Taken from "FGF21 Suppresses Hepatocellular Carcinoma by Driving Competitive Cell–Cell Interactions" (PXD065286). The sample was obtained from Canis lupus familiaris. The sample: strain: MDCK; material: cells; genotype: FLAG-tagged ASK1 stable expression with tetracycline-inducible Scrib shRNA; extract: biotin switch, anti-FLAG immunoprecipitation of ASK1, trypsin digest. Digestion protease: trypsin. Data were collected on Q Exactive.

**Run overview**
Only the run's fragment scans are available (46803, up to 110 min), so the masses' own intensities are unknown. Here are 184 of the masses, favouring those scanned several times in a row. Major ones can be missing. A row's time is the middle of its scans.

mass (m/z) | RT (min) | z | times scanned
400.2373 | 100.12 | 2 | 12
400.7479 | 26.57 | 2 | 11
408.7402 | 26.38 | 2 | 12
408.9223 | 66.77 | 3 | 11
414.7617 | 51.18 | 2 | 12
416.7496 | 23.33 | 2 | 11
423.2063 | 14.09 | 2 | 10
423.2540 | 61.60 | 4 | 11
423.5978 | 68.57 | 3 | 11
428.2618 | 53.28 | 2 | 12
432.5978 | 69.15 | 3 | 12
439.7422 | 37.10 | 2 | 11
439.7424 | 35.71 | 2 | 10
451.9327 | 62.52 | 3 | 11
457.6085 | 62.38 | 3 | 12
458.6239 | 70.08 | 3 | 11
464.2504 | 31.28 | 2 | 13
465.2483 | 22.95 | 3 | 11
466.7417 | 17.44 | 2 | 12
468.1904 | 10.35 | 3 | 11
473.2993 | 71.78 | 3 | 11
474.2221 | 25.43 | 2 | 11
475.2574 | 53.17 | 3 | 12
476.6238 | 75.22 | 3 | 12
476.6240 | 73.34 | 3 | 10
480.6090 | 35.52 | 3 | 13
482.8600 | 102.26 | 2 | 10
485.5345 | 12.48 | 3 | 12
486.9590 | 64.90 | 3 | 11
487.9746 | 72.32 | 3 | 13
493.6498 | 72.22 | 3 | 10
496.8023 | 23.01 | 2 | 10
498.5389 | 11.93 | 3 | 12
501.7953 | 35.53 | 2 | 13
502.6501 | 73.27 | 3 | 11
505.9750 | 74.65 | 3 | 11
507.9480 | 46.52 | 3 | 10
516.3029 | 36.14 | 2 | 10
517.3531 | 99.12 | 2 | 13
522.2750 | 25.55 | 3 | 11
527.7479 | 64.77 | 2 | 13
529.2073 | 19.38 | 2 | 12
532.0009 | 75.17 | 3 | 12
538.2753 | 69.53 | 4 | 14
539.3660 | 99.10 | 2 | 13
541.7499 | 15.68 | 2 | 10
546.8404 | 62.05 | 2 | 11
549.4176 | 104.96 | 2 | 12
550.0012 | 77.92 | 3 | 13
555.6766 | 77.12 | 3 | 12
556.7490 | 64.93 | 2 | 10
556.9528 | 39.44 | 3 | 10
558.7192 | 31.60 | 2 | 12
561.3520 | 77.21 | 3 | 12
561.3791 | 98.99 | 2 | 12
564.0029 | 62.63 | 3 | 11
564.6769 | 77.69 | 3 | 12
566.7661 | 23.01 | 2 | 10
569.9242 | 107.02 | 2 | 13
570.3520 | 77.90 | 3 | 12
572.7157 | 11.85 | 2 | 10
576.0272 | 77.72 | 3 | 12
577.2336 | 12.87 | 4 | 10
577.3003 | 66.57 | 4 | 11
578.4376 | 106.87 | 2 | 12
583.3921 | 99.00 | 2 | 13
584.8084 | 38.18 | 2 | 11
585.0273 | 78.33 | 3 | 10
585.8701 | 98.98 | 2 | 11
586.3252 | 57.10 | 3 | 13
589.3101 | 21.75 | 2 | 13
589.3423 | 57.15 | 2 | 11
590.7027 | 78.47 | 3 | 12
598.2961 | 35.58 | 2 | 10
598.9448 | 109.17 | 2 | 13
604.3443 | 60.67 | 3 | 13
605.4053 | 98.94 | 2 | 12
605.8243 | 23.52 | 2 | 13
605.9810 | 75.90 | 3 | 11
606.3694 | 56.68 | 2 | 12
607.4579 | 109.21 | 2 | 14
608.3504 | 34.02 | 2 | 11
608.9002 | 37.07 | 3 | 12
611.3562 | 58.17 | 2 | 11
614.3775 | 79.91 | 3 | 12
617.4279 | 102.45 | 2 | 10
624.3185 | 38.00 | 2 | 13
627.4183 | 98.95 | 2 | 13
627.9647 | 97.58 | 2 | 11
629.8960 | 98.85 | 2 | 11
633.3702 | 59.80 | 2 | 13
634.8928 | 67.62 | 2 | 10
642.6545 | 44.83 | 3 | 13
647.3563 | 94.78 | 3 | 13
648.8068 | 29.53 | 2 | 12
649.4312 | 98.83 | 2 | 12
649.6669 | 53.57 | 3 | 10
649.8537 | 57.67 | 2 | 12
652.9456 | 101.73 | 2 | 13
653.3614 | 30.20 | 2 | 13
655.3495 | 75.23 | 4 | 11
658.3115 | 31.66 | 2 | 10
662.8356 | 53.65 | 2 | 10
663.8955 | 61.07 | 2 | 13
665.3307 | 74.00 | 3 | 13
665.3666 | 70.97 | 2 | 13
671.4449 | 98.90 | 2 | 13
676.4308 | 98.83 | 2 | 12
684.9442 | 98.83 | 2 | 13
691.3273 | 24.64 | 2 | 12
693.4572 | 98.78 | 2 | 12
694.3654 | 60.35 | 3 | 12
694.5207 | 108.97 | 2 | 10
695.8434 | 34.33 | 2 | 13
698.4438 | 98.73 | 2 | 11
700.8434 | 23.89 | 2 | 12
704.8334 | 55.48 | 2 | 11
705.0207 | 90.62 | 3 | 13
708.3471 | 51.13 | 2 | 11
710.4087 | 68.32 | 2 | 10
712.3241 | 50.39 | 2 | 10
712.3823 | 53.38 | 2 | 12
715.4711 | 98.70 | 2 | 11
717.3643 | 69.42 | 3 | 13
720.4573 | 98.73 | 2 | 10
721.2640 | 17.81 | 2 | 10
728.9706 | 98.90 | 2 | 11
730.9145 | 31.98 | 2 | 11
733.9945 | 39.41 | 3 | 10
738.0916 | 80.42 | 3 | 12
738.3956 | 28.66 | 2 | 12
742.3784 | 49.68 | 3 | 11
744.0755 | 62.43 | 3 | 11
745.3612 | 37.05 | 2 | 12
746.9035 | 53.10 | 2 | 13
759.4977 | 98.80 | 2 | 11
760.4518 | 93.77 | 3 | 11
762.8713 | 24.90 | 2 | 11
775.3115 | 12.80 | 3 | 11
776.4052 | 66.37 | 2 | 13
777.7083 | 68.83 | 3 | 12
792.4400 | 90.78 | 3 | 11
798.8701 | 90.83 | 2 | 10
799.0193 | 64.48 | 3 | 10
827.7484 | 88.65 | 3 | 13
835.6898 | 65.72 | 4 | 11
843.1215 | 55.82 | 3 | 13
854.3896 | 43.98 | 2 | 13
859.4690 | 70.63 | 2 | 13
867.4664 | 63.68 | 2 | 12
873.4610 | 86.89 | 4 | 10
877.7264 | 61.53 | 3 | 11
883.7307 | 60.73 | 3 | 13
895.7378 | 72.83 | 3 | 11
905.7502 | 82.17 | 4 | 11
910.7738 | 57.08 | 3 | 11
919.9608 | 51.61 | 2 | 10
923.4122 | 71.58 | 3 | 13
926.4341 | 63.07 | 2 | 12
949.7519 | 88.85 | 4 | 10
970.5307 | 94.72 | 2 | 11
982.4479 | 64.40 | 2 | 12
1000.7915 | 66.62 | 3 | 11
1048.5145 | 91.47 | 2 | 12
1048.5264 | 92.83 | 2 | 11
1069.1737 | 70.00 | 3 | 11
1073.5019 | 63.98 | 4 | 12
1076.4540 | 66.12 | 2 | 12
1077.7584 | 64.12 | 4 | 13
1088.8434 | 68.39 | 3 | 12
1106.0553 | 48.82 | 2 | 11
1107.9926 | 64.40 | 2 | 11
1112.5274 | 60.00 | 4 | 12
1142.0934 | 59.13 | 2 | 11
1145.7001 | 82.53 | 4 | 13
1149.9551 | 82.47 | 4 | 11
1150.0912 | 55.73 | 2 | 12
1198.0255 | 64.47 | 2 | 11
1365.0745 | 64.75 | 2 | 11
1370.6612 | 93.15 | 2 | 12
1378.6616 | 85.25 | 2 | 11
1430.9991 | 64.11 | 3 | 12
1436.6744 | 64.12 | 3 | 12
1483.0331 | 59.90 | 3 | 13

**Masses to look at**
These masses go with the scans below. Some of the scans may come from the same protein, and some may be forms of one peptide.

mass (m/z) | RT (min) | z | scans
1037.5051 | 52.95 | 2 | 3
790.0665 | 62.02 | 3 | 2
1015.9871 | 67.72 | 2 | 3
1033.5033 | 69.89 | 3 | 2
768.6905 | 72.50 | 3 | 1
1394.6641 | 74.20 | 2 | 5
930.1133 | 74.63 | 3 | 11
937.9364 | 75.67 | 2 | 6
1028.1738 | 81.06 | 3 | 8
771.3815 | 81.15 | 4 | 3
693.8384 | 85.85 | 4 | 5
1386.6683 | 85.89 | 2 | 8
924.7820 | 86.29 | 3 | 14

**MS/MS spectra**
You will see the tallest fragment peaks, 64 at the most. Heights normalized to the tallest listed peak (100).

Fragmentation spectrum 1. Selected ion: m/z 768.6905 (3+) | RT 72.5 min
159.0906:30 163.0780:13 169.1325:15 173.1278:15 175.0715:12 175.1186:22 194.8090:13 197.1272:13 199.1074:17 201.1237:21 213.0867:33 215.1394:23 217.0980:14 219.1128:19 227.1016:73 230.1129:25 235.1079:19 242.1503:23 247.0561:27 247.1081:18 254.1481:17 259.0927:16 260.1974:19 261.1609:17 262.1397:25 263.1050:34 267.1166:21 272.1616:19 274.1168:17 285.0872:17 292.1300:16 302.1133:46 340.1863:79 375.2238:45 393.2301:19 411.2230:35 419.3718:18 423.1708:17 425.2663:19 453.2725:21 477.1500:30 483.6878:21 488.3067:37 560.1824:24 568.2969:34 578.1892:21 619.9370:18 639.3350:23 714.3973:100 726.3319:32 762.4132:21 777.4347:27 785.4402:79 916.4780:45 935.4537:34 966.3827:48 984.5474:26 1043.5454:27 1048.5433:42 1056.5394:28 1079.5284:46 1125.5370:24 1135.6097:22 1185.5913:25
Fragment assignments:
262.1397	y2 +DK
375.2238	y3 +I
488.3067	y4 +I
714.3973	y6 +PE
785.4402	y7 +A
916.4780	y8 +M
1079.5284	y9 +Y
247.0561	b2 +PC[+45.9877]
477.1500	b4 +TE
578.1892	b5 +T
560.1824	b5-H2O
254.1481	internal GTL-H2O
272.1616	internal GTL
340.1863	internal PEI
411.2230	internal APEI
423.1708	internal QYM
453.2725	internal PEII
568.2969	internal PEIID
Leading candidate: PC[+45.9877]TETFTGTLQYMAPEIIDK
Certainty: fairly high
Protein: mitogen-activated protein kinase kinase kinase (MAP3K5, A0A8C0RVK6)

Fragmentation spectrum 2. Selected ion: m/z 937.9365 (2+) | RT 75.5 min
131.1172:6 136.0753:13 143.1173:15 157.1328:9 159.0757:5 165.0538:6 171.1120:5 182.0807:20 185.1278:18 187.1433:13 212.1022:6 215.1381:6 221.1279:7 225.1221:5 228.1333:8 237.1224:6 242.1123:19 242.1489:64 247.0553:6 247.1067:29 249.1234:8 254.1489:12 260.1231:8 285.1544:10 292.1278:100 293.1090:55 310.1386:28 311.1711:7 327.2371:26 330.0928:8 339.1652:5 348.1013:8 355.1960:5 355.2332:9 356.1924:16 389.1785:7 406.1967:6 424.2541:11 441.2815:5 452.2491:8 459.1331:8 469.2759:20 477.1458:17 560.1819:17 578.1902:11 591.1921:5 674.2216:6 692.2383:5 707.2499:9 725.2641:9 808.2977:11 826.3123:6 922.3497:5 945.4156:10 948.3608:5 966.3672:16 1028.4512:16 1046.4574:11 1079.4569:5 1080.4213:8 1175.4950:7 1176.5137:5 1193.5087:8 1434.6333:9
Fragment assignments:
182.0807	y1 +Y
310.1386	y2 +Q
185.1278	b2 +LA
242.1489	b3 +G
355.2332	b4 +I
469.2759	b5 +N
945.4156	b9
1046.4574	b10 +T
292.1278	y2-H2O
293.1090	y2-NH3
406.1967	y3-NH3
452.2491	b5-NH3
1028.4512	b10-H2O
1176.5137	b11-NH3
1434.6333	b14-H2O
157.1328	a2
327.2371	a4
441.2815	a5
242.1123	internal TGT-H2O
260.1231	internal TGT
285.1544	internal GIN
330.0928	internal PC[+45.9877]T-H2O
348.1013	internal PC[+45.9877]T
356.1924	internal AGIN
477.1458	internal PC[+45.9877]TE
578.1902	internal PC[+45.9877]TET
725.2641	internal PC[+45.9877]TETF
136.0753	imm. Y
Leading candidate: LAGINPC[+45.9877]TETFTGTLQY
Certainty: fairly high
Protein: mitogen-activated protein kinase kinase kinase (MAP3K5, A0A8C0RVK6)

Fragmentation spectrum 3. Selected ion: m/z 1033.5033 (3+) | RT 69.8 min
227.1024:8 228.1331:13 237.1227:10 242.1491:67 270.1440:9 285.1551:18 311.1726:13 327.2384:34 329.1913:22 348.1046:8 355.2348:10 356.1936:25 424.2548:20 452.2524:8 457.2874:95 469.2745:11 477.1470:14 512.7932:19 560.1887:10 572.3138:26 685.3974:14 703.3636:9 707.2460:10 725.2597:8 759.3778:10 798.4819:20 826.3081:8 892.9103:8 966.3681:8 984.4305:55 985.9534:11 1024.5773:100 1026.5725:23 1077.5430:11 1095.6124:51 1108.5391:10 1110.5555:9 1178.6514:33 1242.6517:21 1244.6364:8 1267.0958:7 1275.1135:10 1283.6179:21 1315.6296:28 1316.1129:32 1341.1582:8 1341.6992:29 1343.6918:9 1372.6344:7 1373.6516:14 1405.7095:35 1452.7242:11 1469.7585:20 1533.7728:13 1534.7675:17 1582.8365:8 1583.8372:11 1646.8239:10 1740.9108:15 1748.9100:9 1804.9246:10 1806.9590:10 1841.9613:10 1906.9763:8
Against scan 2, this peptide measures about 1223.63 Da heavier. Shared peaks include scan 2's b3, b4 and b5. Moved by the same mass: scan 2's y1 to 1405.7095 (y12 here), y2 to 1533.7728 (y13 here).
Fragment assignments:
329.1913	y3 +GPR
457.2874	y4 +K
572.3138	y5 +D
685.3974	y6 +I
798.4819	y7 +I
1024.5773	y9 +PE
512.7932	y9²⁺
1095.6124	y10 +A
1242.6517	y11 +M[+15.9949]
1405.7095	y12 +Y
703.3636	y12²⁺
1533.7728	y13 +Q
1804.9246	y16 +GTL
1077.5430	y19²⁺ +TFT
1267.0958	y22²⁺ +C[+45.9877]TE
1315.6296	y23²⁺ +P
1372.6344	y24²⁺ +N
242.1491	b3 +LAG
355.2348	b4 +I
469.2745	b5 +N
1178.6514	y11-CH4SO
1841.9613	y17-CH4SO
1283.6179	y23-CH4SO²⁺
452.2524	b5-NH3
327.2384	a4
227.1024	internal PE
228.1331	internal IN
285.1551	internal GIN
348.1046	internal PC[+45.9877]T
356.1936	internal AGIN
477.1470	internal PC[+45.9877]TE
725.2597	internal PC[+45.9877]TETF
1534.7675	y13 iso1
Leading candidate: LAGINPC[+45.9877]TETFTGTLQYM[+15.9949]APEIIDKGPR
Certainty: fairly high
Protein: mitogen-activated protein kinase kinase kinase (MAP3K5, A0A8C0RVK6)

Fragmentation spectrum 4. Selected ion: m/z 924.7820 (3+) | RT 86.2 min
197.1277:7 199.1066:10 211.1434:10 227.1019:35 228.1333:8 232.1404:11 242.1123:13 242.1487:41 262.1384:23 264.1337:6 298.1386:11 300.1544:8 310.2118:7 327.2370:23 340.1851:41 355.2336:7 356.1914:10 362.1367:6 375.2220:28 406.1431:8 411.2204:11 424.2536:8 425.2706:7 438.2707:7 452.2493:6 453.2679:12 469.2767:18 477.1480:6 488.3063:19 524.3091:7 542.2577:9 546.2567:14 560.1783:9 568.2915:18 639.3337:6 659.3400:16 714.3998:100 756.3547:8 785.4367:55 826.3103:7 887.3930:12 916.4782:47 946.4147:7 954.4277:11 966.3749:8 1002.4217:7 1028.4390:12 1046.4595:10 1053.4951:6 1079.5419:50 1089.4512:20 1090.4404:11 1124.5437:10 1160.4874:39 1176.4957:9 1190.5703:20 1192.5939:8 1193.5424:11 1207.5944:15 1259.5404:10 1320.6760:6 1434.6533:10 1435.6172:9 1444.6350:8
Against scan 1, this peptide measures about 468.27 Da heavier. Recurring here: scan 1's y2, y3, y4, y6, y7, y8 and y9. Moved by the same mass: that scan's b5 to 1046.4595 (b10 here).
Fragment assignments:
262.1384	y2 +DK
375.2220	y3 +I
488.3063	y4 +I
714.3998	y6 +PE
785.4367	y7 +A
916.4782	y8 +M
1079.5419	y9 +Y
1207.5944	y10 +Q
1320.6760	y11 +L
242.1487	b3 +LAG
355.2336	b4 +I
469.2767	b5 +N
1046.4595	b10
1190.5703	y10-NH3
452.2493	b5-NH3
1028.4390	b10-H2O
1176.4957	b11-NH3
1435.6172	b14-NH3
327.2370	a4
199.1066	internal PE-CO
227.1019	internal PE
228.1333	internal IN
298.1386	internal APE
340.1851	internal PEI
356.1914	internal AGIN
411.2204	internal APEI
453.2679	internal PEII
477.1480	internal PC[+45.9877]TE
568.2915	internal PEIID
Leading candidate: LAGINPC[+45.9877]TETFTGTLQYMAPEIIDK
Certainty: fairly high
Protein: mitogen-activated protein kinase kinase kinase (MAP3K5, A0A8C0RVK6)

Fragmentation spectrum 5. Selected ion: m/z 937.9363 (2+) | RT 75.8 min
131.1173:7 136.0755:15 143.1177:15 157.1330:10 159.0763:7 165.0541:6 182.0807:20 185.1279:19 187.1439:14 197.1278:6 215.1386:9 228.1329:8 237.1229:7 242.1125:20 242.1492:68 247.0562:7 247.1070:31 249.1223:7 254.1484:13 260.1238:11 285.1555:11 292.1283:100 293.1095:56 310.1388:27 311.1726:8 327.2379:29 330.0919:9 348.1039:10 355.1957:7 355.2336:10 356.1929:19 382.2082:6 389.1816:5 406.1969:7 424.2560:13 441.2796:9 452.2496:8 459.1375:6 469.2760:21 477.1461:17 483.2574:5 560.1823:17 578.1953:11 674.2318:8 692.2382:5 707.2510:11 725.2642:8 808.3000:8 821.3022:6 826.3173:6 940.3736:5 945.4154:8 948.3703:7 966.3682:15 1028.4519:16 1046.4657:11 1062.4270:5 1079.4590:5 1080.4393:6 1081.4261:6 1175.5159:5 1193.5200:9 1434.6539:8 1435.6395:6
The same precursor as scan 2 and at about the same time. Shared peaks include that scan's b2, b3, b4, b5, b9, b10, y1 and y2.
Fragment assignments:
182.0807	y1 +Y
310.1388	y2 +Q
185.1279	b2 +LA
242.1492	b3 +G
355.2336	b4 +I
469.2760	b5 +N
945.4154	b9
1046.4657	b10 +T
1193.5200	b11 +F
292.1283	y2-H2O
293.1095	y2-NH3
406.1969	y3-NH3
452.2496	b5-NH3
1028.4519	b10-H2O
1175.5159	b11-H2O
157.1330	a2
327.2379	a4
441.2796	a5
242.1125	internal TGT-H2O
260.1238	internal TGT
285.1555	internal GIN
330.0919	internal PC[+45.9877]T-H2O
348.1039	internal PC[+45.9877]T
356.1929	internal AGIN
382.2082	internal GINP
477.1461	internal PC[+45.9877]TE
578.1953	internal PC[+45.9877]TET
725.2642	internal PC[+45.9877]TETF
136.0755	imm. Y
Leading candidate: LAGINPC[+45.9877]TETFTGTLQY
Certainty: fairly high
Protein: mitogen-activated protein kinase kinase kinase (MAP3K5, A0A8C0RVK6)

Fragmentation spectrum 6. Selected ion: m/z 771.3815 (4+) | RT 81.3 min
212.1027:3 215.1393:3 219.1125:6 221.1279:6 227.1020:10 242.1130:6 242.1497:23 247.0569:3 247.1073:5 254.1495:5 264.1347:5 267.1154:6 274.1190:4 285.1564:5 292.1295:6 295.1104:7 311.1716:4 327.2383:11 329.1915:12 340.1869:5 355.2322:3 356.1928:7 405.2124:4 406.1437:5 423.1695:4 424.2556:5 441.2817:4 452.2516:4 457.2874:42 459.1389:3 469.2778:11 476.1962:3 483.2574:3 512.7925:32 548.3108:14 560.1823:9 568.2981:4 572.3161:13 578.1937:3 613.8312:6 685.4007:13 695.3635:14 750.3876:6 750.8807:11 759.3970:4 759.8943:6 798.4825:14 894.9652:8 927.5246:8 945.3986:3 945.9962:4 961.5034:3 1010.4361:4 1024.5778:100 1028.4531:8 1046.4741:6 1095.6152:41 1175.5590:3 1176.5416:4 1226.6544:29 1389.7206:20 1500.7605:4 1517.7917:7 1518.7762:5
Compared with scan 3, this peptide measures about 15.99 Da lighter. The peaks in common include that scan's y3, y4, y5, y6, y7, y9, y9²⁺ and y10. Moved by the same mass, divided by the ion's charge: that scan's y11 to 1226.6544, y12 to 1389.7206, y12²⁺ to 695.3635.
Fragment assignments:
329.1915	y3 +GPR
457.2874	y4 +K
572.3161	y5 +D
685.4007	y6 +I
798.4825	y7 +I
927.5246	y8 +E
1024.5778	y9 +P
512.7925	y9²⁺
1095.6152	y10 +A
548.3108	y10²⁺
1226.6544	y11 +M
613.8312	y11²⁺
1389.7206	y12 +Y
695.3635	y12²⁺
759.3970	y13²⁺ +Q
894.9652	y16²⁺ +GTL
242.1497	b3 +LAG
355.2322	b4 +I
469.2778	b5 +N
1500.7605	y13-NH3
750.3876	y13-H2O²⁺
750.8807	y13-NH3²⁺
452.2516	b5-NH3
1028.4531	b10-H2O
327.2383	a4
441.2817	a5
212.1027	internal NP
215.1393	internal TL
227.1020	internal PE
247.0569	internal PC[+45.9877]
264.1347	internal QY-CO
267.1154	internal YM-CO
285.1564	internal GIN
292.1295	internal QY
295.1104	internal YM
340.1869	internal PEI
356.1928	internal AGIN
405.2124	internal LQY
423.1695	internal QYM
568.2981	internal PEIID
578.1937	internal PC[+45.9877]TET
759.8943	y13²⁺ iso1
Leading candidate: LAGINPC[+45.9877]TETFTGTLQYMAPEIIDKGPR
Certainty: fairly high
Protein: mitogen-activated protein kinase kinase kinase (MAP3K5, A0A8C0RVK6)

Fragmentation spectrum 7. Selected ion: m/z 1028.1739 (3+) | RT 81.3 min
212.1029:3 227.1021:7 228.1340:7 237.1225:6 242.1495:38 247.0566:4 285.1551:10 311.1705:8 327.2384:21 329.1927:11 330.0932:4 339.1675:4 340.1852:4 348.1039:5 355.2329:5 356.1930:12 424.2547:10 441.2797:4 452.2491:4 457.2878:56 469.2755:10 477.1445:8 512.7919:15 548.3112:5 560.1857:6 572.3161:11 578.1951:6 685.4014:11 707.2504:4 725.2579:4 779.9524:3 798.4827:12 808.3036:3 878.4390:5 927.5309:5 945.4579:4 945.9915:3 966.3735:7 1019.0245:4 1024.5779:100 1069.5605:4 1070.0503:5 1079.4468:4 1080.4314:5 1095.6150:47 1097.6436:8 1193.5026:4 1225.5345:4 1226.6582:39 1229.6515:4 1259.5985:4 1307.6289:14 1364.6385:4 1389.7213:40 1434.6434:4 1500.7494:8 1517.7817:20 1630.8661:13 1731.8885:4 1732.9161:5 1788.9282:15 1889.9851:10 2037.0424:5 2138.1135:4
Same neutral mass as scan 6, at another charge and at about the same time. Recurring here: that scan's y7, y8, y9, y9²⁺, y10, y10²⁺, y11 and y12.
Fragment assignments:
329.1927	y3 +GPR
457.2878	y4 +K
572.3161	y5 +D
685.4014	y6 +I
798.4827	y7 +I
927.5309	y8 +E
1024.5779	y9 +P
512.7919	y9²⁺
1095.6150	y10 +A
548.3112	y10²⁺
1226.6582	y11 +M
1389.7213	y12 +Y
1517.7817	y13 +Q
1630.8661	y14 +L
1731.8885	y15 +T
1788.9282	y16 +G
1889.9851	y17 +T
2037.0424	y18 +F
1019.0245	y18²⁺
2138.1135	y19 +T
1069.5605	y19²⁺
1307.6289	y23²⁺
1364.6385	y24²⁺ +N
242.1495	b3 +LAG
355.2329	b4 +I
469.2755	b5 +N
1500.7494	y13-NH3
452.2491	b5-NH3
1434.6434	b14-H2O
327.2384	a4
441.2797	a5
212.1029	internal NP
227.1021	internal PE
228.1340	internal IN
247.0566	internal PC[+45.9877]
285.1551	internal GIN
330.0932	internal PC[+45.9877]T-H2O
340.1852	internal PEI
348.1039	internal PC[+45.9877]T
356.1930	internal AGIN
477.1445	internal PC[+45.9877]TE
578.1951	internal PC[+45.9877]TET
725.2579	internal PC[+45.9877]TETF
Leading candidate: LAGINPC[+45.9877]TETFTGTLQYMAPEIIDKGPR
Certainty: fairly high
Protein: mitogen-activated protein kinase kinase kinase (MAP3K5, A0A8C0RVK6)

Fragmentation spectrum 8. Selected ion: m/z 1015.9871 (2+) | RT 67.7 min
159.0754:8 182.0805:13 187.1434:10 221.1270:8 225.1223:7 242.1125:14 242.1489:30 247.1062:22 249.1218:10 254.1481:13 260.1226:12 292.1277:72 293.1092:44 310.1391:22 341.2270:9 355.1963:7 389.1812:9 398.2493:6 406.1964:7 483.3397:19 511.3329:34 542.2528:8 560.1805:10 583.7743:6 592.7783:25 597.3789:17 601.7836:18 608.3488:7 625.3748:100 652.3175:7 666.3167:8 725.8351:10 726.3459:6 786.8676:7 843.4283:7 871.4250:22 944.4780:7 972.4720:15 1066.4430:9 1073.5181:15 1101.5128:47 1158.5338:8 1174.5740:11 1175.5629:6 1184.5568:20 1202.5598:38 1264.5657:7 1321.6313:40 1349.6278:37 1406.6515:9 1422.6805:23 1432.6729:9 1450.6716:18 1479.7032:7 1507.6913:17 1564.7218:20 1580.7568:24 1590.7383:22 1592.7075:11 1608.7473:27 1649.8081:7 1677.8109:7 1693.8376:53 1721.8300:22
Against scan 2, the neutral mass is about 156.10 Da heavier. The peaks in common include scan 2's y1 and y2. Moved by the same mass: that scan's b2 to 341.2270 (b3 here), b3 to 398.2493 (b4 here), b4 to 511.3329 (b5 here), b5 to 625.3748 (b6 here), b9 to 1101.5128 (b10 here).
Fragment assignments:
182.0805	y1 +Y
310.1391	y2 +Q
341.2270	b3 +RLA
398.2493	b4 +G
511.3329	b5 +I
625.3748	b6 +N
871.4250	b8 +PC[+45.9877]
972.4720	b9 +T
1101.5128	b10 +E
1202.5598	b11 +T
601.7836	b11²⁺
1349.6278	b12 +F
1450.6716	b13 +T
725.8351	b13²⁺
1507.6913	b14 +G
1608.7473	b15 +T
1721.8300	b16 +L
292.1277	y2-H2O
293.1092	y2-NH3
406.1964	y3-NH3
608.3488	b6-NH3
542.2528	b10-H2O²⁺
1184.5568	b11-H2O
592.7783	b11-H2O²⁺
666.3167	b12-H2O²⁺
1432.6729	b13-H2O
1590.7383	b15-H2O
483.3397	a5
597.3789	a6
843.4283	a8
944.4780	a9
1073.5181	a10
1321.6313	a12
1422.6805	a13
1479.7032	a14
1580.7568	a15
1693.8376	a16
159.0754	internal TG
221.1270	internal TF-CO
242.1125	internal TGT-H2O
242.1489	internal LQ
249.1218	internal TF
260.1226	internal TGT
Leading candidate: RLAGINPC[+45.9877]TETFTGTLQY
Certainty: fairly high
Protein: mitogen-activated protein kinase kinase kinase (MAP3K5, A0A8C0RVK6)

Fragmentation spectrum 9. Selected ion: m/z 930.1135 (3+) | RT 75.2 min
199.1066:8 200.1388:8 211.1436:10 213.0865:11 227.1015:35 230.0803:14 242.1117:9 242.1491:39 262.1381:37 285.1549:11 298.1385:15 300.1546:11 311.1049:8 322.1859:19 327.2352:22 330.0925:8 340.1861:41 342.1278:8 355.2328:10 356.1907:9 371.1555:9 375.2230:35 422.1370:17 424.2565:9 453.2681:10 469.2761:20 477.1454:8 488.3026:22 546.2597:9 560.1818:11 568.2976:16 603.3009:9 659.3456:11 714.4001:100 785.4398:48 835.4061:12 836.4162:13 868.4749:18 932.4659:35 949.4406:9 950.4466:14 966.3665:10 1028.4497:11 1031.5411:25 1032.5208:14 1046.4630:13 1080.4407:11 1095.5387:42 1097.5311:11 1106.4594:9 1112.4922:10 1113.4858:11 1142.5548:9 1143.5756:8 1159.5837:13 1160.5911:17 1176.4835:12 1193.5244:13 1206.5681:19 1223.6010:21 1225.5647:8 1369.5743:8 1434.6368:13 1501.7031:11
Against scan 4, the neutral mass is about 15.99 Da heavier. Shared peaks include that scan's b4, b5, b10, y2, y3, y4, y6 and y7. Moved by the same mass: that scan's y8 to 932.4659, y9 to 1095.5387, y10 to 1223.6010.
Fragment assignments:
262.1381	y2 +DK
375.2230	y3 +I
488.3026	y4 +I
714.4001	y6 +PE
785.4398	y7 +A
932.4659	y8 +M[+15.9949]
1095.5387	y9 +Y
1223.6010	y10 +Q
242.1491	b3 +LAG
355.2328	b4 +I
469.2761	b5 +N
1046.4630	b10
1193.5244	b11 +F
868.4749	y8-CH4SO
1031.5411	y9-CH4SO
1206.5681	y10-NH3
603.3009	y10-H2O²⁺
1028.4497	b10-H2O
1434.6368	b14-H2O
327.2352	a4
199.1066	internal PE-CO
227.1015	internal PE
285.1549	internal GIN
298.1385	internal APE
311.1049	internal YM[+15.9949]
340.1861	internal PEI
356.1907	internal AGIN
453.2681	internal PEII
477.1454	internal PC[+45.9877]TE
568.2976	internal PEIID
Leading candidate: LAGINPC[+45.9877]TETFTGTLQYM[+15.9949]APEIIDK
Certainty: fairly high
Protein: mitogen-activated protein kinase kinase kinase (MAP3K5, A0A8C0RVK6)

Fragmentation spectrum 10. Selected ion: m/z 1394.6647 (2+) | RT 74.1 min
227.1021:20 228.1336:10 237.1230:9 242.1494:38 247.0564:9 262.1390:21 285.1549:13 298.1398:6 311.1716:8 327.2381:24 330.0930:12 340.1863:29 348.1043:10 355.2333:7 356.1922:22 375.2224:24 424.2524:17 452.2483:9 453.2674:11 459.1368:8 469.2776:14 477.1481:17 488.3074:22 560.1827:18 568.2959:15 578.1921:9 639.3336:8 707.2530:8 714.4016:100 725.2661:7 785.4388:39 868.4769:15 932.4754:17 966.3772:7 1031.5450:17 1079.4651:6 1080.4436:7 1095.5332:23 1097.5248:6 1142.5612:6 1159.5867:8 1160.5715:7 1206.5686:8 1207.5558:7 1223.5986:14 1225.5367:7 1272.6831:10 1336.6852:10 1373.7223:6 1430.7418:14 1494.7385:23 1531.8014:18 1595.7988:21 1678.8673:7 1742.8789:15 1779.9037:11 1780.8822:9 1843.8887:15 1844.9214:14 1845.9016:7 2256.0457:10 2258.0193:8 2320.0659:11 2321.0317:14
The same neutral mass as scan 9, in a different charge state. Shared peaks include scan 9's y2, y3, y4, y6, y7, y8, y9 and y10.
Fragment assignments:
262.1390	y2 +DK
375.2224	y3 +I
488.3074	y4 +I
714.4016	y6 +PE
785.4388	y7 +A
932.4754	y8 +M[+15.9949]
1095.5332	y9 +Y
1223.5986	y10 +Q
1336.6852	y11 +L
1494.7385	y13 +GT
1595.7988	y14 +T
1742.8789	y15 +F
1843.8887	y16 +T
2320.0659	y20
242.1494	b3 +LAG
355.2333	b4 +I
469.2776	b5 +N
868.4769	y8-CH4SO
1031.5450	y9-CH4SO
1206.5686	y10-NH3
1272.6831	y11-CH4SO
1373.7223	y12-CH4SO
1430.7418	y13-CH4SO
1531.8014	y14-CH4SO
1678.8673	y15-CH4SO
1779.9037	y16-CH4SO
2256.0457	y20-CH4SO
452.2483	b5-NH3
327.2381	a4
227.1021	internal PE
228.1336	internal IN
247.0564	internal PC[+45.9877]
285.1549	internal GIN
298.1398	internal APE
330.0930	internal PC[+45.9877]T-H2O
340.1863	internal PEI
348.1043	internal PC[+45.9877]T
356.1922	internal AGIN
453.2674	internal PEII
477.1481	internal PC[+45.9877]TE
568.2959	internal PEIID
578.1921	internal PC[+45.9877]TET
725.2661	internal PC[+45.9877]TETF
Leading candidate: LAGINPC[+45.9877]TETFTGTLQYM[+15.9949]APEIIDK
Certainty: fairly high
Protein: mitogen-activated protein kinase kinase kinase (MAP3K5, A0A8C0RVK6)

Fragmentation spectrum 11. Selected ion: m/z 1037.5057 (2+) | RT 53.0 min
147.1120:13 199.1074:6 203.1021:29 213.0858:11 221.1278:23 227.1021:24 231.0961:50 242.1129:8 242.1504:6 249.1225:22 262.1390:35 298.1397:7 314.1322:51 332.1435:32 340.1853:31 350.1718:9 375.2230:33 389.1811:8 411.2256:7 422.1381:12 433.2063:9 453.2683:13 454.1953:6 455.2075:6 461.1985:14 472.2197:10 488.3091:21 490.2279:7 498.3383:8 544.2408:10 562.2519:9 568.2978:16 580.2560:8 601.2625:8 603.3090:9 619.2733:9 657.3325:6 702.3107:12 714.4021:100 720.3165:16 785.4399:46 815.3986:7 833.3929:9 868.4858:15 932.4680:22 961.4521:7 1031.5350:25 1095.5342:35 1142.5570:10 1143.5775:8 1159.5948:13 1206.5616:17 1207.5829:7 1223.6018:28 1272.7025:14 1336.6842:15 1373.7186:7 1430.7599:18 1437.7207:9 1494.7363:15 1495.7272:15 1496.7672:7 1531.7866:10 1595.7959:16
Against scan 10, the neutral mass is about 714.32 Da lighter. Shared peaks include scan 10's y6, y7, y8, y9, y10, y11, y13 and y14.
Fragment assignments:
147.1120	y1 +K
262.1390	y2 +D
375.2230	y3 +I
488.3091	y4 +I
714.4021	y6 +PE
785.4399	y7 +A
932.4680	y8 +M(+15.99)
1095.5342	y9 +Y
1223.6018	y10 +Q
1336.6842	y11 +L
1437.7207	y12 +T
1494.7363	y13 +G
1595.7959	y14 +T
231.0961	b2 +TE
332.1435	b3 +T
580.2560	b5 +FT
1031.5350	y9-CH4SO
1159.5948	y10-CH4SO
1206.5616	y10-NH3
1373.7186	y12-CH4SO
1531.7866	y14-CH4SO
213.0858	b2-H2O
314.1322	b3-H2O
461.1985	b4-H2O
562.2519	b5-H2O
619.2733	b6-H2O
720.3165	b7-H2O
833.3929	b8-H2O
961.4521	b9-H2O
203.1021	a2
199.1074	internal PE-CO
221.1278	internal TF-CO
227.1021	internal PE
242.1504	internal LQ
249.1225	internal TF
298.1397	internal APE
340.1853	internal PEI
350.1718	internal TFT
411.2256	internal APEI
453.2683	internal PEII
568.2978	internal PEIID
1495.7272	y13 iso1
Leading candidate: TETFTGTLQYM(+15.99)APEIIDK
Certainty: high
Protein: mitogen-activated protein kinase kinase kinase (MAP3K5, A0A8C0RVK6)

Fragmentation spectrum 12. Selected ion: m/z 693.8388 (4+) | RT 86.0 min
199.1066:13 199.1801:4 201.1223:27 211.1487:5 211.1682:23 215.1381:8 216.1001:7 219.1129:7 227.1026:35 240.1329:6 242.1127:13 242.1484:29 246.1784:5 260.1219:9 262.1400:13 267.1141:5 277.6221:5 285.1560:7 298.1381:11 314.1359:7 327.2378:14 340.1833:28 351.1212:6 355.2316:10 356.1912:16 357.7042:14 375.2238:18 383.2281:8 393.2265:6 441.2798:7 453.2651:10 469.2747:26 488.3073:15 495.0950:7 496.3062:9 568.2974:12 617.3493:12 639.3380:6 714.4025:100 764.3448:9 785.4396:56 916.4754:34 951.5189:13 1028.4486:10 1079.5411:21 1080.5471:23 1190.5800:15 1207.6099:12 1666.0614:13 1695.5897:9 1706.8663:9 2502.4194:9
The same neutral mass as scan 4, in a different charge state and at about the same time. Recurring here: scan 4's y2, y3, y4, y6, y7, y8, y9 and y10.
Fragment assignments:
262.1400	y2 +DK
375.2238	y3 +I
488.3073	y4 +I
617.3493	y5 +E
714.4025	y6 +P
357.7042	y6²⁺
785.4396	y7 +A
393.2265	y7²⁺
916.4754	y8 +M
1079.5411	y9 +Y
1207.6099	y10 +Q
242.1484	b3 +LAG
355.2316	b4 +I
469.2747	b5 +N
1190.5800	y10-NH3
1028.4486	b10-H2O
327.2378	a4
441.2798	a5
199.1066	internal PE-CO
215.1381	internal TL
227.1026	internal PE
242.1127	internal TGT-H2O
260.1219	internal TGT
285.1560	internal GIN
298.1381	internal APE
340.1833	internal PEI
356.1912	internal AGIN
568.2974	internal PEIID
1080.5471	y9 iso1
Leading candidate: LAGINPC[+45.9877]TETFTGTLQYMAPEIIDK
Certainty: fairly high
Protein: mitogen-activated protein kinase kinase kinase (MAP3K5, A0A8C0RVK6)

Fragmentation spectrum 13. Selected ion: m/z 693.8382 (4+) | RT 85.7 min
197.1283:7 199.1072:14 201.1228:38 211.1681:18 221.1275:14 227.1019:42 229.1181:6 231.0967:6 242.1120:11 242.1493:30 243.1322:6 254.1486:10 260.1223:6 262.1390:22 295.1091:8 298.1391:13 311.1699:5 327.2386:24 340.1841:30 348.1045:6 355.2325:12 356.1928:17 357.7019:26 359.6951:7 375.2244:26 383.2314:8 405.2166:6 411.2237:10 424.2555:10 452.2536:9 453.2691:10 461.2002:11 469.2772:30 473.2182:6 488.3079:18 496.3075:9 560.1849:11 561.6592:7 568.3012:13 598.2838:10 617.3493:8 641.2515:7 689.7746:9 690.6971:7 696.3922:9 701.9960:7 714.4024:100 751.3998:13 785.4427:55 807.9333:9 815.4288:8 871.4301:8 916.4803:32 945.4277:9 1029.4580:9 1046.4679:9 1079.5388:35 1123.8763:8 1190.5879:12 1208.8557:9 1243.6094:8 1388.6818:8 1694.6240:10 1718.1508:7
Same neutral mass as scan 4, in a different charge state. Recurring here: scan 4's b10, y2, y3, y4, y6, y7, y8 and y9.
Fragment assignments:
262.1390	y2 +DK
375.2244	y3 +I
488.3079	y4 +I
617.3493	y5 +E
714.4024	y6 +P
357.7019	y6²⁺
785.4427	y7 +A
916.4803	y8 +M
1079.5388	y9 +Y
242.1493	b3 +LAG
355.2325	b4 +I
469.2772	b5 +N
945.4277	b9
1046.4679	b10 +T
696.3922	y6-H2O
1190.5879	y10-NH3
452.2536	b5-NH3
327.2386	a4
199.1072	internal PE-CO
201.1228	internal ID-CO
227.1019	internal PE
229.1181	internal ID
231.0967	internal TE
242.1120	internal TGT-H2O
243.1322	internal EI
260.1223	internal TGT
295.1091	internal YM
298.1391	internal APE
340.1841	internal PEI
348.1045	internal PC[+45.9877]T
356.1928	internal AGIN
411.2237	internal APEI
453.2691	internal PEII
568.3012	internal PEIID
Leading candidate: LAGINPC[+45.9877]TETFTGTLQYMAPEIIDK
Certainty: fairly high
Protein: mitogen-activated protein kinase kinase kinase (MAP3K5, A0A8C0RVK6)

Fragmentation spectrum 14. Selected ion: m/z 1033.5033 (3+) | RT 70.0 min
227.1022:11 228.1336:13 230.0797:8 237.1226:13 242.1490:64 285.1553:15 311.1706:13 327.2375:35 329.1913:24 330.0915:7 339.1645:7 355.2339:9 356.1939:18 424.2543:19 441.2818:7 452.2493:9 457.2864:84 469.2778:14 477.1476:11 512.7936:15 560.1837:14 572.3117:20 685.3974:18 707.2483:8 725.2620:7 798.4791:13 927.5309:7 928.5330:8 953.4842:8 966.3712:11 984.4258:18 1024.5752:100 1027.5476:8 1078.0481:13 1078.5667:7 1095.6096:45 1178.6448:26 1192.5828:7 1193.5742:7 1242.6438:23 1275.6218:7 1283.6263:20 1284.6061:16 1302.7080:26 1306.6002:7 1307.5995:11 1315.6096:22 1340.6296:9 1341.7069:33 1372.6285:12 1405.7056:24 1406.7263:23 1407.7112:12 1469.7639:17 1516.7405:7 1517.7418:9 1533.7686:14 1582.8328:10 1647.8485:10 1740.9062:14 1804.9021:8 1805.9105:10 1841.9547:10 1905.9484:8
Same precursor as scan 3 and at about the same time. Shared peaks include that scan's y9²⁺, y10, y11, y12, y13, y16, y23²⁺ and y24²⁺.
Fragment assignments:
329.1913	y3 +GPR
457.2864	y4 +K
572.3117	y5 +D
685.3974	y6 +I
798.4791	y7 +I
927.5309	y8 +E
1024.5752	y9 +P
512.7936	y9²⁺
1095.6096	y10 +A
1242.6438	y11 +M[+15.9949]
1405.7056	y12 +Y
1533.7686	y13 +Q
1804.9021	y16 +GTL
1905.9484	y17 +T
953.4842	y17²⁺
1192.5828	y21²⁺
1315.6096	y23²⁺ +PC[+45.9877]
1372.6285	y24²⁺ +N
242.1490	b3 +LAG
355.2339	b4 +I
469.2778	b5 +N
1178.6448	y11-CH4SO
1341.7069	y12-CH4SO
1469.7639	y13-CH4SO
1516.7405	y13-NH3
1841.9547	y17-CH4SO
1306.6002	y23-H2O²⁺
1340.6296	y24-CH4SO²⁺
452.2493	b5-NH3
327.2375	a4
441.2818	a5
227.1022	internal PE
228.1336	internal IN
285.1553	internal GIN
356.1939	internal AGIN
477.1476	internal PC[+45.9877]TE
725.2620	internal PC[+45.9877]TETF
928.5330	y8 iso1
1517.7418	y13-NH3 iso1
1805.9105	y16 iso1
Leading candidate: LAGINPC[+45.9877]TETFTGTLQYM[+15.9949]APEIIDKGPR
Certainty: fairly high
Protein: mitogen-activated protein kinase kinase kinase (MAP3K5, A0A8C0RVK6)

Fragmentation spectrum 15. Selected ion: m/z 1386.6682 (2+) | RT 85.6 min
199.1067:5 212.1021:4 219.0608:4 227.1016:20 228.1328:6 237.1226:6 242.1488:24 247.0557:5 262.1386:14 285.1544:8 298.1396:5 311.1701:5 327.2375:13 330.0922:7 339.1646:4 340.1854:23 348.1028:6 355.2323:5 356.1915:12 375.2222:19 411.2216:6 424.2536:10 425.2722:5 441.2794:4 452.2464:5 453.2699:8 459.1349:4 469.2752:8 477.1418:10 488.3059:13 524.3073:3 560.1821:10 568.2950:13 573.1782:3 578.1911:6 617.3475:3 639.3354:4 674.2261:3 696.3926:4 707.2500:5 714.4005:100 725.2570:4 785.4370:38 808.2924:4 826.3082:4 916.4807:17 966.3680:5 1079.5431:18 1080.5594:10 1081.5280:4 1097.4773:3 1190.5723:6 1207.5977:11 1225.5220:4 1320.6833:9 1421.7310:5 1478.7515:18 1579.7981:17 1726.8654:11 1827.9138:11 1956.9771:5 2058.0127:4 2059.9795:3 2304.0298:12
The same neutral mass as scan 13, in a different charge state and at about the same time. Recurring here: scan 13's y2, y3, y4, y5, y6, y7, y8 and y9.
Fragment assignments:
262.1386	y2 +DK
375.2222	y3 +I
488.3059	y4 +I
617.3475	y5 +E
714.4005	y6 +P
785.4370	y7 +A
916.4807	y8 +M
1079.5431	y9 +Y
1207.5977	y10 +Q
1320.6833	y11 +L
1421.7310	y12 +T
1478.7515	y13 +G
1579.7981	y14 +T
1726.8654	y15 +F
1827.9138	y16 +T
2058.0127	y18 +TE
242.1488	b3 +LAG
355.2323	b4 +I
469.2752	b5 +N
696.3926	y6-H2O
1190.5723	y10-NH3
452.2464	b5-NH3
327.2375	a4
441.2794	a5
199.1067	internal PE-CO
212.1021	internal NP
219.0608	internal PC[+45.9877]-CO
227.1016	internal PE
228.1328	internal IN
247.0557	internal PC[+45.9877]
285.1544	internal GIN
298.1396	internal APE
330.0922	internal PC[+45.9877]T-H2O
340.1854	internal PEI
348.1028	internal PC[+45.9877]T
356.1915	internal AGIN
411.2216	internal APEI
453.2699	internal PEII
477.1418	internal PC[+45.9877]TE
568.2950	internal PEIID
578.1911	internal PC[+45.9877]TET
725.2570	internal PC[+45.9877]TETF
Leading candidate: LAGINPC[+45.9877]TETFTGTLQYMAPEIIDK
Certainty: fairly high
Protein: mitogen-activated protein kinase kinase kinase (MAP3K5, A0A8C0RVK6)

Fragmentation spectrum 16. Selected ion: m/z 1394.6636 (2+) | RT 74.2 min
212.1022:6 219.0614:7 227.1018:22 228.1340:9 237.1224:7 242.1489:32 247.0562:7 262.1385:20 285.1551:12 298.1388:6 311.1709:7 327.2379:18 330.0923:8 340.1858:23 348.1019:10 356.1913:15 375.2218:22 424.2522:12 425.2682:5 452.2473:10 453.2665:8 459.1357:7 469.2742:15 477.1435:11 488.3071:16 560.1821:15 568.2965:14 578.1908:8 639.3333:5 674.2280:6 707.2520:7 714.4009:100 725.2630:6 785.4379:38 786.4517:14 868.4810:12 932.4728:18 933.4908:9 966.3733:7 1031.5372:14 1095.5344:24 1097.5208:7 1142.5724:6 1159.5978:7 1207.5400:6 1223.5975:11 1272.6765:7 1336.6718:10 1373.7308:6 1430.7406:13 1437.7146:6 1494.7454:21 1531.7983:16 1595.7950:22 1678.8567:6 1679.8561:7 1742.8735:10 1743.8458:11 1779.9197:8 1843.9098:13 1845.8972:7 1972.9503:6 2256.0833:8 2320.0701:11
Same precursor as scan 10 and at about the same time. Recurring here: that scan's y8, y9, y10, y11, y13, y14, y15 and y16.
Fragment assignments:
262.1385	y2 +DK
375.2218	y3 +I
488.3071	y4 +I
714.4009	y6 +PE
785.4379	y7 +A
932.4728	y8 +M[+15.9949]
1095.5344	y9 +Y
1223.5975	y10 +Q
1336.6718	y11 +L
1437.7146	y12 +T
1494.7454	y13 +G
1595.7950	y14 +T
1742.8735	y15 +F
1843.9098	y16 +T
1972.9503	y17 +E
242.1489	b3 +LAG
469.2742	b5 +IN
1031.5372	y9-CH4SO
1159.5978	y10-CH4SO
1272.6765	y11-CH4SO
1373.7308	y12-CH4SO
1430.7406	y13-CH4SO
1531.7983	y14-CH4SO
1678.8567	y15-CH4SO
1779.9197	y16-CH4SO
452.2473	b5-NH3
212.1022	internal NP
219.0614	internal PC[+45.9877]-CO
227.1018	internal PE
228.1340	internal IN
247.0562	internal PC[+45.9877]
285.1551	internal GIN
298.1388	internal APE
330.0923	internal PC[+45.9877]T-H2O
340.1858	internal PEI
348.1019	internal PC[+45.9877]T
356.1913	internal AGIN
453.2665	internal PEII
477.1435	internal PC[+45.9877]TE
568.2965	internal PEIID
578.1908	internal PC[+45.9877]TET
725.2630	internal PC[+45.9877]TETF
1679.8561	y15-CH4SO iso1
Leading candidate: LAGINPC[+45.9877]TETFTGTLQYM[+15.9949]APEIIDK
Certainty: fairly high
Protein: mitogen-activated protein kinase kinase kinase (MAP3K5, A0A8C0RVK6)

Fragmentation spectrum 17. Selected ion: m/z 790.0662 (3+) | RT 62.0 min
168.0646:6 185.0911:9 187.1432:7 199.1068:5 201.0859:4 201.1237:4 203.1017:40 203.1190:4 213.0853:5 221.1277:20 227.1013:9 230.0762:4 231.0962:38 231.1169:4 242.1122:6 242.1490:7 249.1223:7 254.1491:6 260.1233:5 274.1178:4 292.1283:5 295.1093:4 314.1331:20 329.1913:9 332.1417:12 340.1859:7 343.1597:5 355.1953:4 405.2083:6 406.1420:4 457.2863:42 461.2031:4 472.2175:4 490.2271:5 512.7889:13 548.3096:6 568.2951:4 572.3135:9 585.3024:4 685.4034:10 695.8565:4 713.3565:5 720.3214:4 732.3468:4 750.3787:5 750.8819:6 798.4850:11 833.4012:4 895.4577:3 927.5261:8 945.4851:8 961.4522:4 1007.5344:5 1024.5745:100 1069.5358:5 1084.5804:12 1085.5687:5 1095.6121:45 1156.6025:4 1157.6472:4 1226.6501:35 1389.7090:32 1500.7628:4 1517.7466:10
Relative to scan 11, this peptide measures about 294.18 Da heavier. Recurring here: that scan's b2 and b3. Moved by the same mass: scan 11's y8 to 1226.6501 (y11 here), y9 to 1389.7090 (y12 here).
Fragment assignments:
329.1913	y3 +GPR
457.2863	y4 +K
572.3135	y5 +D
685.4034	y6 +I
798.4850	y7 +I
927.5261	y8 +E
1024.5745	y9 +P
512.7889	y9²⁺
1095.6121	y10 +A
548.3096	y10²⁺
1226.6501	y11 +M
1389.7090	y12 +Y
945.4851	y17²⁺
1069.5358	y19²⁺ +TF
231.0962	b2 +TE
332.1417	b3 +T
1007.5344	y9-NH3
1500.7628	y13-NH3
750.3787	y13-H2O²⁺
750.8819	y13-NH3²⁺
213.0853	b2-H2O
314.1331	b3-H2O
461.2031	b4-H2O
720.3214	b7-H2O
833.4012	b8-H2O
961.4522	b9-H2O
203.1017	a2
199.1068	internal PE-CO
221.1277	internal TF-CO
227.1013	internal PE
242.1122	internal TGT-H2O
242.1490	internal LQ
249.1223	internal TF
260.1233	internal TGT
292.1283	internal QY
295.1093	internal YM
340.1859	internal PEI
405.2083	internal LQY
568.2951	internal PEIID
Leading candidate: TETFTGTLQYMAPEIIDKGPR
Certainty: high
Protein: mitogen-activated protein kinase kinase kinase (MAP3K5, A0A8C0RVK6)

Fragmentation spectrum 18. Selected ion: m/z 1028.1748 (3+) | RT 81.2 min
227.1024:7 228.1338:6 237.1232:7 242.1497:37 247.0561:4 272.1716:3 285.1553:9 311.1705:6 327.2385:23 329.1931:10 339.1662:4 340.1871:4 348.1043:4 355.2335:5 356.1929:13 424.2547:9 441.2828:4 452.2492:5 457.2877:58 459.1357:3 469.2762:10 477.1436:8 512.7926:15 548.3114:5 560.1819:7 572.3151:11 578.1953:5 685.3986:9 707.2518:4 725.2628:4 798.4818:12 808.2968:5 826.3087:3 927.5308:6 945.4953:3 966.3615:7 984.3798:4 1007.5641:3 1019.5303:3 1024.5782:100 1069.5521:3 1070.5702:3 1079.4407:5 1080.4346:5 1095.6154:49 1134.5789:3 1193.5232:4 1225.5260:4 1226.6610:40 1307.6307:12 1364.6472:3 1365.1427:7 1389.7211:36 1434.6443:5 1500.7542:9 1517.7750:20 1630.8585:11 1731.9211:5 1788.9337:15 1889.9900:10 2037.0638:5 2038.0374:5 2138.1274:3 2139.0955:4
Same precursor as scan 7 and at about the same time. The peaks in common include that scan's y14, y15, y16, y17, y18, y19²⁺, y23²⁺ and y24²⁺.
Fragment assignments:
272.1716	y2 +PR
329.1931	y3 +G
457.2877	y4 +K
572.3151	y5 +D
685.3986	y6 +I
798.4818	y7 +I
927.5308	y8 +E
1024.5782	y9 +P
512.7926	y9²⁺
1095.6154	y10 +A
548.3114	y10²⁺
1226.6610	y11 +M
1389.7211	y12 +Y
1517.7750	y13 +Q
1630.8585	y14 +L
1731.9211	y15 +T
1788.9337	y16 +G
1889.9900	y17 +T
945.4953	y17²⁺
2037.0638	y18 +F
1069.5521	y19²⁺ +T
1307.6307	y23²⁺
1364.6472	y24²⁺ +N
242.1497	b3 +LAG
355.2335	b4 +I
469.2762	b5 +N
1193.5232	b11
1500.7542	y13-NH3
452.2492	b5-NH3
1434.6443	b14-H2O
327.2385	a4
441.2828	a5
227.1024	internal PE
228.1338	internal IN
247.0561	internal PC[+45.9877]
285.1553	internal GIN
340.1871	internal PEI
348.1043	internal PC[+45.9877]T
356.1929	internal AGIN
477.1436	internal PC[+45.9877]TE
578.1953	internal PC[+45.9877]TET
725.2628	internal PC[+45.9877]TETF
1365.1427	y24²⁺ iso1
Leading candidate: LAGINPC[+45.9877]TETFTGTLQYMAPEIIDKGPR
Certainty: fairly high
Protein: mitogen-activated protein kinase kinase kinase (MAP3K5, A0A8C0RVK6)

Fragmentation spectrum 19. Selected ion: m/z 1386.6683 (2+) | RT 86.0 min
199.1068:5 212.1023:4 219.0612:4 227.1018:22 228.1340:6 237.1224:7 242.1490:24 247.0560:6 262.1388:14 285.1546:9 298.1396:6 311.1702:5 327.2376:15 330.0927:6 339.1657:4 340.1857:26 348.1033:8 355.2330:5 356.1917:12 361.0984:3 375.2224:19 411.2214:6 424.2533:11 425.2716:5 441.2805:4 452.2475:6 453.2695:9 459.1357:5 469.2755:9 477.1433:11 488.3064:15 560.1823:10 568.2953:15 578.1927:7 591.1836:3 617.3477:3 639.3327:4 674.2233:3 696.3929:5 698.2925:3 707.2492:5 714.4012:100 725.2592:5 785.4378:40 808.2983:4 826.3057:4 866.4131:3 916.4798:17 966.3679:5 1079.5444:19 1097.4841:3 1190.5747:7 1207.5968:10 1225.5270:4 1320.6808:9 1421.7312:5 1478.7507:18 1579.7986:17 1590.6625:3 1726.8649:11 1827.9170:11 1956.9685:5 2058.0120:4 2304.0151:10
The same precursor as scan 15 and at about the same time. Recurring here: that scan's y10, y11, y12, y13, y14, y15, y16 and y18.
Fragment assignments:
262.1388	y2 +DK
375.2224	y3 +I
488.3064	y4 +I
617.3477	y5 +E
714.4012	y6 +P
785.4378	y7 +A
916.4798	y8 +M
1079.5444	y9 +Y
1207.5968	y10 +Q
1320.6808	y11 +L
1421.7312	y12 +T
1478.7507	y13 +G
1579.7986	y14 +T
1726.8649	y15 +F
1827.9170	y16 +T
1956.9685	y17 +E
2058.0120	y18 +T
242.1490	b3 +LAG
355.2330	b4 +I
469.2755	b5 +N
696.3929	y6-H2O
1190.5747	y10-NH3
452.2475	b5-NH3
698.2925	b7-NH3
327.2376	a4
441.2805	a5
199.1068	internal PE-CO
212.1023	internal NP
219.0612	internal PC[+45.9877]-CO
227.1018	internal PE
228.1340	internal IN
247.0560	internal PC[+45.9877]
285.1546	internal GIN
298.1396	internal APE
330.0927	internal PC[+45.9877]T-H2O
340.1857	internal PEI
348.1033	internal PC[+45.9877]T
356.1917	internal AGIN
361.0984	internal NPC[+45.9877]
411.2214	internal APEI
453.2695	internal PEII
477.1433	internal PC[+45.9877]TE
568.2953	internal PEIID
578.1927	internal PC[+45.9877]TET
725.2592	internal PC[+45.9877]TETF
Leading candidate: LAGINPC[+45.9877]TETFTGTLQYMAPEIIDK
Certainty: fairly high
Protein: mitogen-activated protein kinase kinase kinase (MAP3K5, A0A8C0RVK6)

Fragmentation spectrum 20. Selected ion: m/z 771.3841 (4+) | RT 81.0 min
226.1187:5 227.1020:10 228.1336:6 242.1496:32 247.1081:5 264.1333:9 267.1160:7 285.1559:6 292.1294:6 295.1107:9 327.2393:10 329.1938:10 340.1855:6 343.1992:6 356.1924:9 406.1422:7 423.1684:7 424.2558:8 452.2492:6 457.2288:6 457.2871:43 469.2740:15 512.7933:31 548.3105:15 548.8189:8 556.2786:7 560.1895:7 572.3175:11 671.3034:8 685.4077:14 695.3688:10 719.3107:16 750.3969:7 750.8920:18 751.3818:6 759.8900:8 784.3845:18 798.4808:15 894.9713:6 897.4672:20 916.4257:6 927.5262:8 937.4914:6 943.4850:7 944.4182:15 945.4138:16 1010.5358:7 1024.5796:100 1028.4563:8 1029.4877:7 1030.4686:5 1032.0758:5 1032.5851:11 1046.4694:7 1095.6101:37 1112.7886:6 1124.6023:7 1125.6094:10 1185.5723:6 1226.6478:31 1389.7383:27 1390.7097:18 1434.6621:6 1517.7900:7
Same neutral mass as scan 18, at another charge and at about the same time. The peaks in common include that scan's y8, y9, y9²⁺, y10, y10²⁺, y11, y12 and y13.
Fragment assignments:
329.1938	y3 +GPR
457.2871	y4 +K
572.3175	y5 +D
685.4077	y6 +I
343.1992	y6²⁺
798.4808	y7 +I
927.5262	y8 +E
1024.5796	y9 +P
512.7933	y9²⁺
1095.6101	y10 +A
548.3105	y10²⁺
1226.6478	y11 +M
1389.7383	y12 +Y
695.3688	y12²⁺
1517.7900	y13 +Q
894.9713	y16²⁺ +GTL
242.1496	b3 +LAG
469.2740	b5 +IN
945.4138	b9
1046.4694	b10 +T
750.3969	y13-H2O²⁺
750.8920	y13-NH3²⁺
452.2492	b5-NH3
1028.4563	b10-H2O
1434.6621	b14-H2O
227.1020	internal PE
228.1336	internal IN
264.1333	internal QY-CO
267.1160	internal YM-CO
285.1559	internal GIN
292.1294	internal QY
295.1107	internal YM
340.1855	internal PEI
356.1924	internal AGIN
423.1684	internal QYM
Leading candidate: LAGINPC[+45.9877]TETFTGTLQYMAPEIIDKGPR
Certainty: fairly high
Protein: mitogen-activated protein kinase kinase kinase (MAP3K5, A0A8C0RVK6)
Likely co-fragmented peptide: DAFDRNPQLQNLLLDDFFK, 3+, precursor 770.39. Ions: y4 556.2786, y5 671.3034, b6 719.3107, y6 784.3845, y7 897.4672, b8 944.4182, y9 1124.6023, b10 1185.5723

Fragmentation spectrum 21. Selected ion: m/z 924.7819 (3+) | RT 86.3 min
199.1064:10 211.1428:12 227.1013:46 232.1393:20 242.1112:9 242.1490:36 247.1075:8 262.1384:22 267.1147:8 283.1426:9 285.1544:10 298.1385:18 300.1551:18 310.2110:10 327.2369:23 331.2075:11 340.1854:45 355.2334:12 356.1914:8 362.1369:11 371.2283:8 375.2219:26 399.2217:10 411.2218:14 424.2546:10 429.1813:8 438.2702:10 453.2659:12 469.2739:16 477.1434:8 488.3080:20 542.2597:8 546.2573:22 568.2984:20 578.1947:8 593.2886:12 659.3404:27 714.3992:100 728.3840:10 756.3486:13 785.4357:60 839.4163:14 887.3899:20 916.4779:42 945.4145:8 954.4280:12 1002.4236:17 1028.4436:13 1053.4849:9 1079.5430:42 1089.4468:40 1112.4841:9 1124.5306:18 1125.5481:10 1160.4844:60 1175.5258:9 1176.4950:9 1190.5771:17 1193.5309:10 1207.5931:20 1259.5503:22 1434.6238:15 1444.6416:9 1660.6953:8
Same neutral mass as scan 13, in a different charge state. Shared peaks include that scan's b9, y2, y3, y4, y6, y7, y8 and y9.
Fragment assignments:
262.1384	y2 +DK
375.2219	y3 +I
488.3080	y4 +I
714.3992	y6 +PE
785.4357	y7 +A
916.4779	y8 +M
1079.5430	y9 +Y
1207.5931	y10 +Q
242.1490	b3 +LAG
355.2334	b4 +I
469.2739	b5 +N
945.4145	b9
1193.5309	b11 +TF
1190.5771	y10-NH3
1028.4436	b10-H2O
1175.5258	b11-H2O
1176.4950	b11-NH3
1434.6238	b14-H2O
327.2369	a4
285.1544	internal GIN
298.1385	internal APE
340.1854	internal PEI
356.1914	internal AGIN
411.2218	internal APEI
429.1813	internal MAPE
453.2659	internal PEII
477.1434	internal PC[+45.9877]TE
568.2984	internal PEIID
578.1947	internal PC[+45.9877]TET
Leading candidate: LAGINPC[+45.9877]TETFTGTLQYMAPEIIDK
Certainty: fairly high
Protein: mitogen-activated protein kinase kinase kinase (MAP3K5, A0A8C0RVK6)

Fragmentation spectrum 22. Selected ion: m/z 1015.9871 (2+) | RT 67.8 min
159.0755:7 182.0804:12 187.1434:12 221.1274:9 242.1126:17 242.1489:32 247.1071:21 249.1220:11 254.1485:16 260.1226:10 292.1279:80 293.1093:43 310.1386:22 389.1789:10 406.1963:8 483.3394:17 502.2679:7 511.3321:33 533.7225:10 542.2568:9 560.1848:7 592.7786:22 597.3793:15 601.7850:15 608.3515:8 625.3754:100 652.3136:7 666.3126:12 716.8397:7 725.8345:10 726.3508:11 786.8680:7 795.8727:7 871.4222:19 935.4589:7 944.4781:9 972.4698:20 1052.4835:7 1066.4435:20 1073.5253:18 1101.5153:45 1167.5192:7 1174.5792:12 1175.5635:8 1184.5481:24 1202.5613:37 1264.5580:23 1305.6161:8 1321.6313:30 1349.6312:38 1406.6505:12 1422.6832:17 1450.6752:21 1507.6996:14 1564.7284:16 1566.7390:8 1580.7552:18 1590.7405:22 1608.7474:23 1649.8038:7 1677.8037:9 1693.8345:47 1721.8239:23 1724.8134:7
Same precursor as scan 8 and at about the same time. Shared peaks include scan 8's b12, b13, b13²⁺, b14, b15, b16, y1 and y2.
Fragment assignments:
182.0804	y1 +Y
310.1386	y2 +Q
511.3321	b5
625.3754	b6 +N
871.4222	b8 +PC[+45.9877]
972.4698	b9 +T
1101.5153	b10 +E
1202.5613	b11 +T
601.7850	b11²⁺
1349.6312	b12 +F
1450.6752	b13 +T
725.8345	b13²⁺
1507.6996	b14 +G
1608.7474	b15 +T
1721.8239	b16 +L
292.1279	y2-H2O
293.1093	y2-NH3
406.1963	y3-NH3
608.3515	b6-NH3
542.2568	b10-H2O²⁺
1184.5481	b11-H2O
592.7786	b11-H2O²⁺
666.3126	b12-H2O²⁺
716.8397	b13-H2O²⁺
1590.7405	b15-H2O
795.8727	b15-H2O²⁺
483.3394	a5
597.3793	a6
944.4781	a9
1073.5253	a10
1321.6313	a12
1422.6832	a13
1580.7552	a15
1693.8345	a16
159.0755	internal TG
221.1274	internal TF-CO
242.1126	internal TGT-H2O
242.1489	internal LQ
249.1220	internal TF
260.1226	internal TGT
Leading candidate: RLAGINPC[+45.9877]TETFTGTLQY
Certainty: fairly high
Protein: mitogen-activated protein kinase kinase kinase (MAP3K5, A0A8C0RVK6)

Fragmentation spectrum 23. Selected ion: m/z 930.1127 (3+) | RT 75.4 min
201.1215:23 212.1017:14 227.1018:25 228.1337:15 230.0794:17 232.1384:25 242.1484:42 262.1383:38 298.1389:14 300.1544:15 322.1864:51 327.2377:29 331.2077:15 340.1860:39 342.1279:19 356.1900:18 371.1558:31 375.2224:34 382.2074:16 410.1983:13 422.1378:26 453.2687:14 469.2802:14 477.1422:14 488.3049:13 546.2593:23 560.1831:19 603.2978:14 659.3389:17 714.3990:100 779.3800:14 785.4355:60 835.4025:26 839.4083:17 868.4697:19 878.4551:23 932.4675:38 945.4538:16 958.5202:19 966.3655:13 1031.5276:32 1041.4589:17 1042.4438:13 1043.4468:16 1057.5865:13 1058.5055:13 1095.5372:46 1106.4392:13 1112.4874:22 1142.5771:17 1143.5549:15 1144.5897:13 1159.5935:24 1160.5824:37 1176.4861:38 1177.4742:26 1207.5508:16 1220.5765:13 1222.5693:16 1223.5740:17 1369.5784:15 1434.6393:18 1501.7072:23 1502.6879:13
The same neutral mass as scan 10, in a different charge state. Shared peaks include that scan's b3, y2, y3, y4, y6, y7, y8 and y9.
Fragment assignments:
262.1383	y2 +DK
375.2224	y3 +I
488.3049	y4 +I
714.3990	y6 +PE
785.4355	y7 +A
932.4675	y8 +M[+15.9949]
1095.5372	y9 +Y
242.1484	b3 +LAG
868.4697	y8-CH4SO
1031.5276	y9-CH4SO
1159.5935	y10-CH4SO
603.2978	y10-H2O²⁺
1434.6393	b14-H2O
298.1389	internal APE
340.1860	internal PEI
356.1900	internal AGIN
382.2074	internal GINP
453.2687	internal PEII
477.1422	internal PC[+45.9877]TE
Leading candidate: LAGINPC[+45.9877]TETFTGTLQYM[+15.9949]APEIIDK
Certainty: fairly high
Protein: mitogen-activated protein kinase kinase kinase (MAP3K5, A0A8C0RVK6)

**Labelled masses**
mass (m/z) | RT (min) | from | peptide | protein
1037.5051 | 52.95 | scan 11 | TETFTGTLQYM(+15.99)APEIIDK | MAP3K5
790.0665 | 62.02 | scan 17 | TETFTGTLQYMAPEIIDKGPR | MAP3K5
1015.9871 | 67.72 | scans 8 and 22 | RLAGINPC[+45.9877]TETFTGTLQY | MAP3K5
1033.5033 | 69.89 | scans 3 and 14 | LAGINPC[+45.9877]TETFTGTLQYM[+15.9949]APEIIDKGPR | MAP3K5
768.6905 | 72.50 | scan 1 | PC[+45.9877]TETFTGTLQYMAPEIIDK | MAP3K5
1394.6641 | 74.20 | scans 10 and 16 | LAGINPC[+45.9877]TETFTGTLQYM[+15.9949]APEIIDK | MAP3K5
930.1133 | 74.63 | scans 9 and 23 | LAGINPC[+45.9877]TETFTGTLQYM[+15.9949]APEIIDK | MAP3K5
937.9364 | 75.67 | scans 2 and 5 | LAGINPC[+45.9877]TETFTGTLQY | MAP3K5
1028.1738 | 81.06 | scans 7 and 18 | LAGINPC[+45.9877]TETFTGTLQYMAPEIIDKGPR | MAP3K5
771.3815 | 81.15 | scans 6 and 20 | LAGINPC[+45.9877]TETFTGTLQYMAPEIIDKGPR | MAP3K5
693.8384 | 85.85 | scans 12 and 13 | LAGINPC[+45.9877]TETFTGTLQYMAPEIIDK | MAP3K5
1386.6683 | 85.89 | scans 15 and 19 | LAGINPC[+45.9877]TETFTGTLQYMAPEIIDK | MAP3K5
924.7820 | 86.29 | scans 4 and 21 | LAGINPC[+45.9877]TETFTGTLQYMAPEIIDK | MAP3K5

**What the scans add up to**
- Scans 1, 2, 3, 4, 5, 6, 7, 8, 9, 10, 11, 12, 13, 14, 15, 16, 17, 18, 19, 20, 21, 22 and 23: 7 peptides of mitogen-activated protein kinase kinase kinase (MAP3K5, A0A8C0RVK6). These scans cover residues 820-848 of its 1366 residues.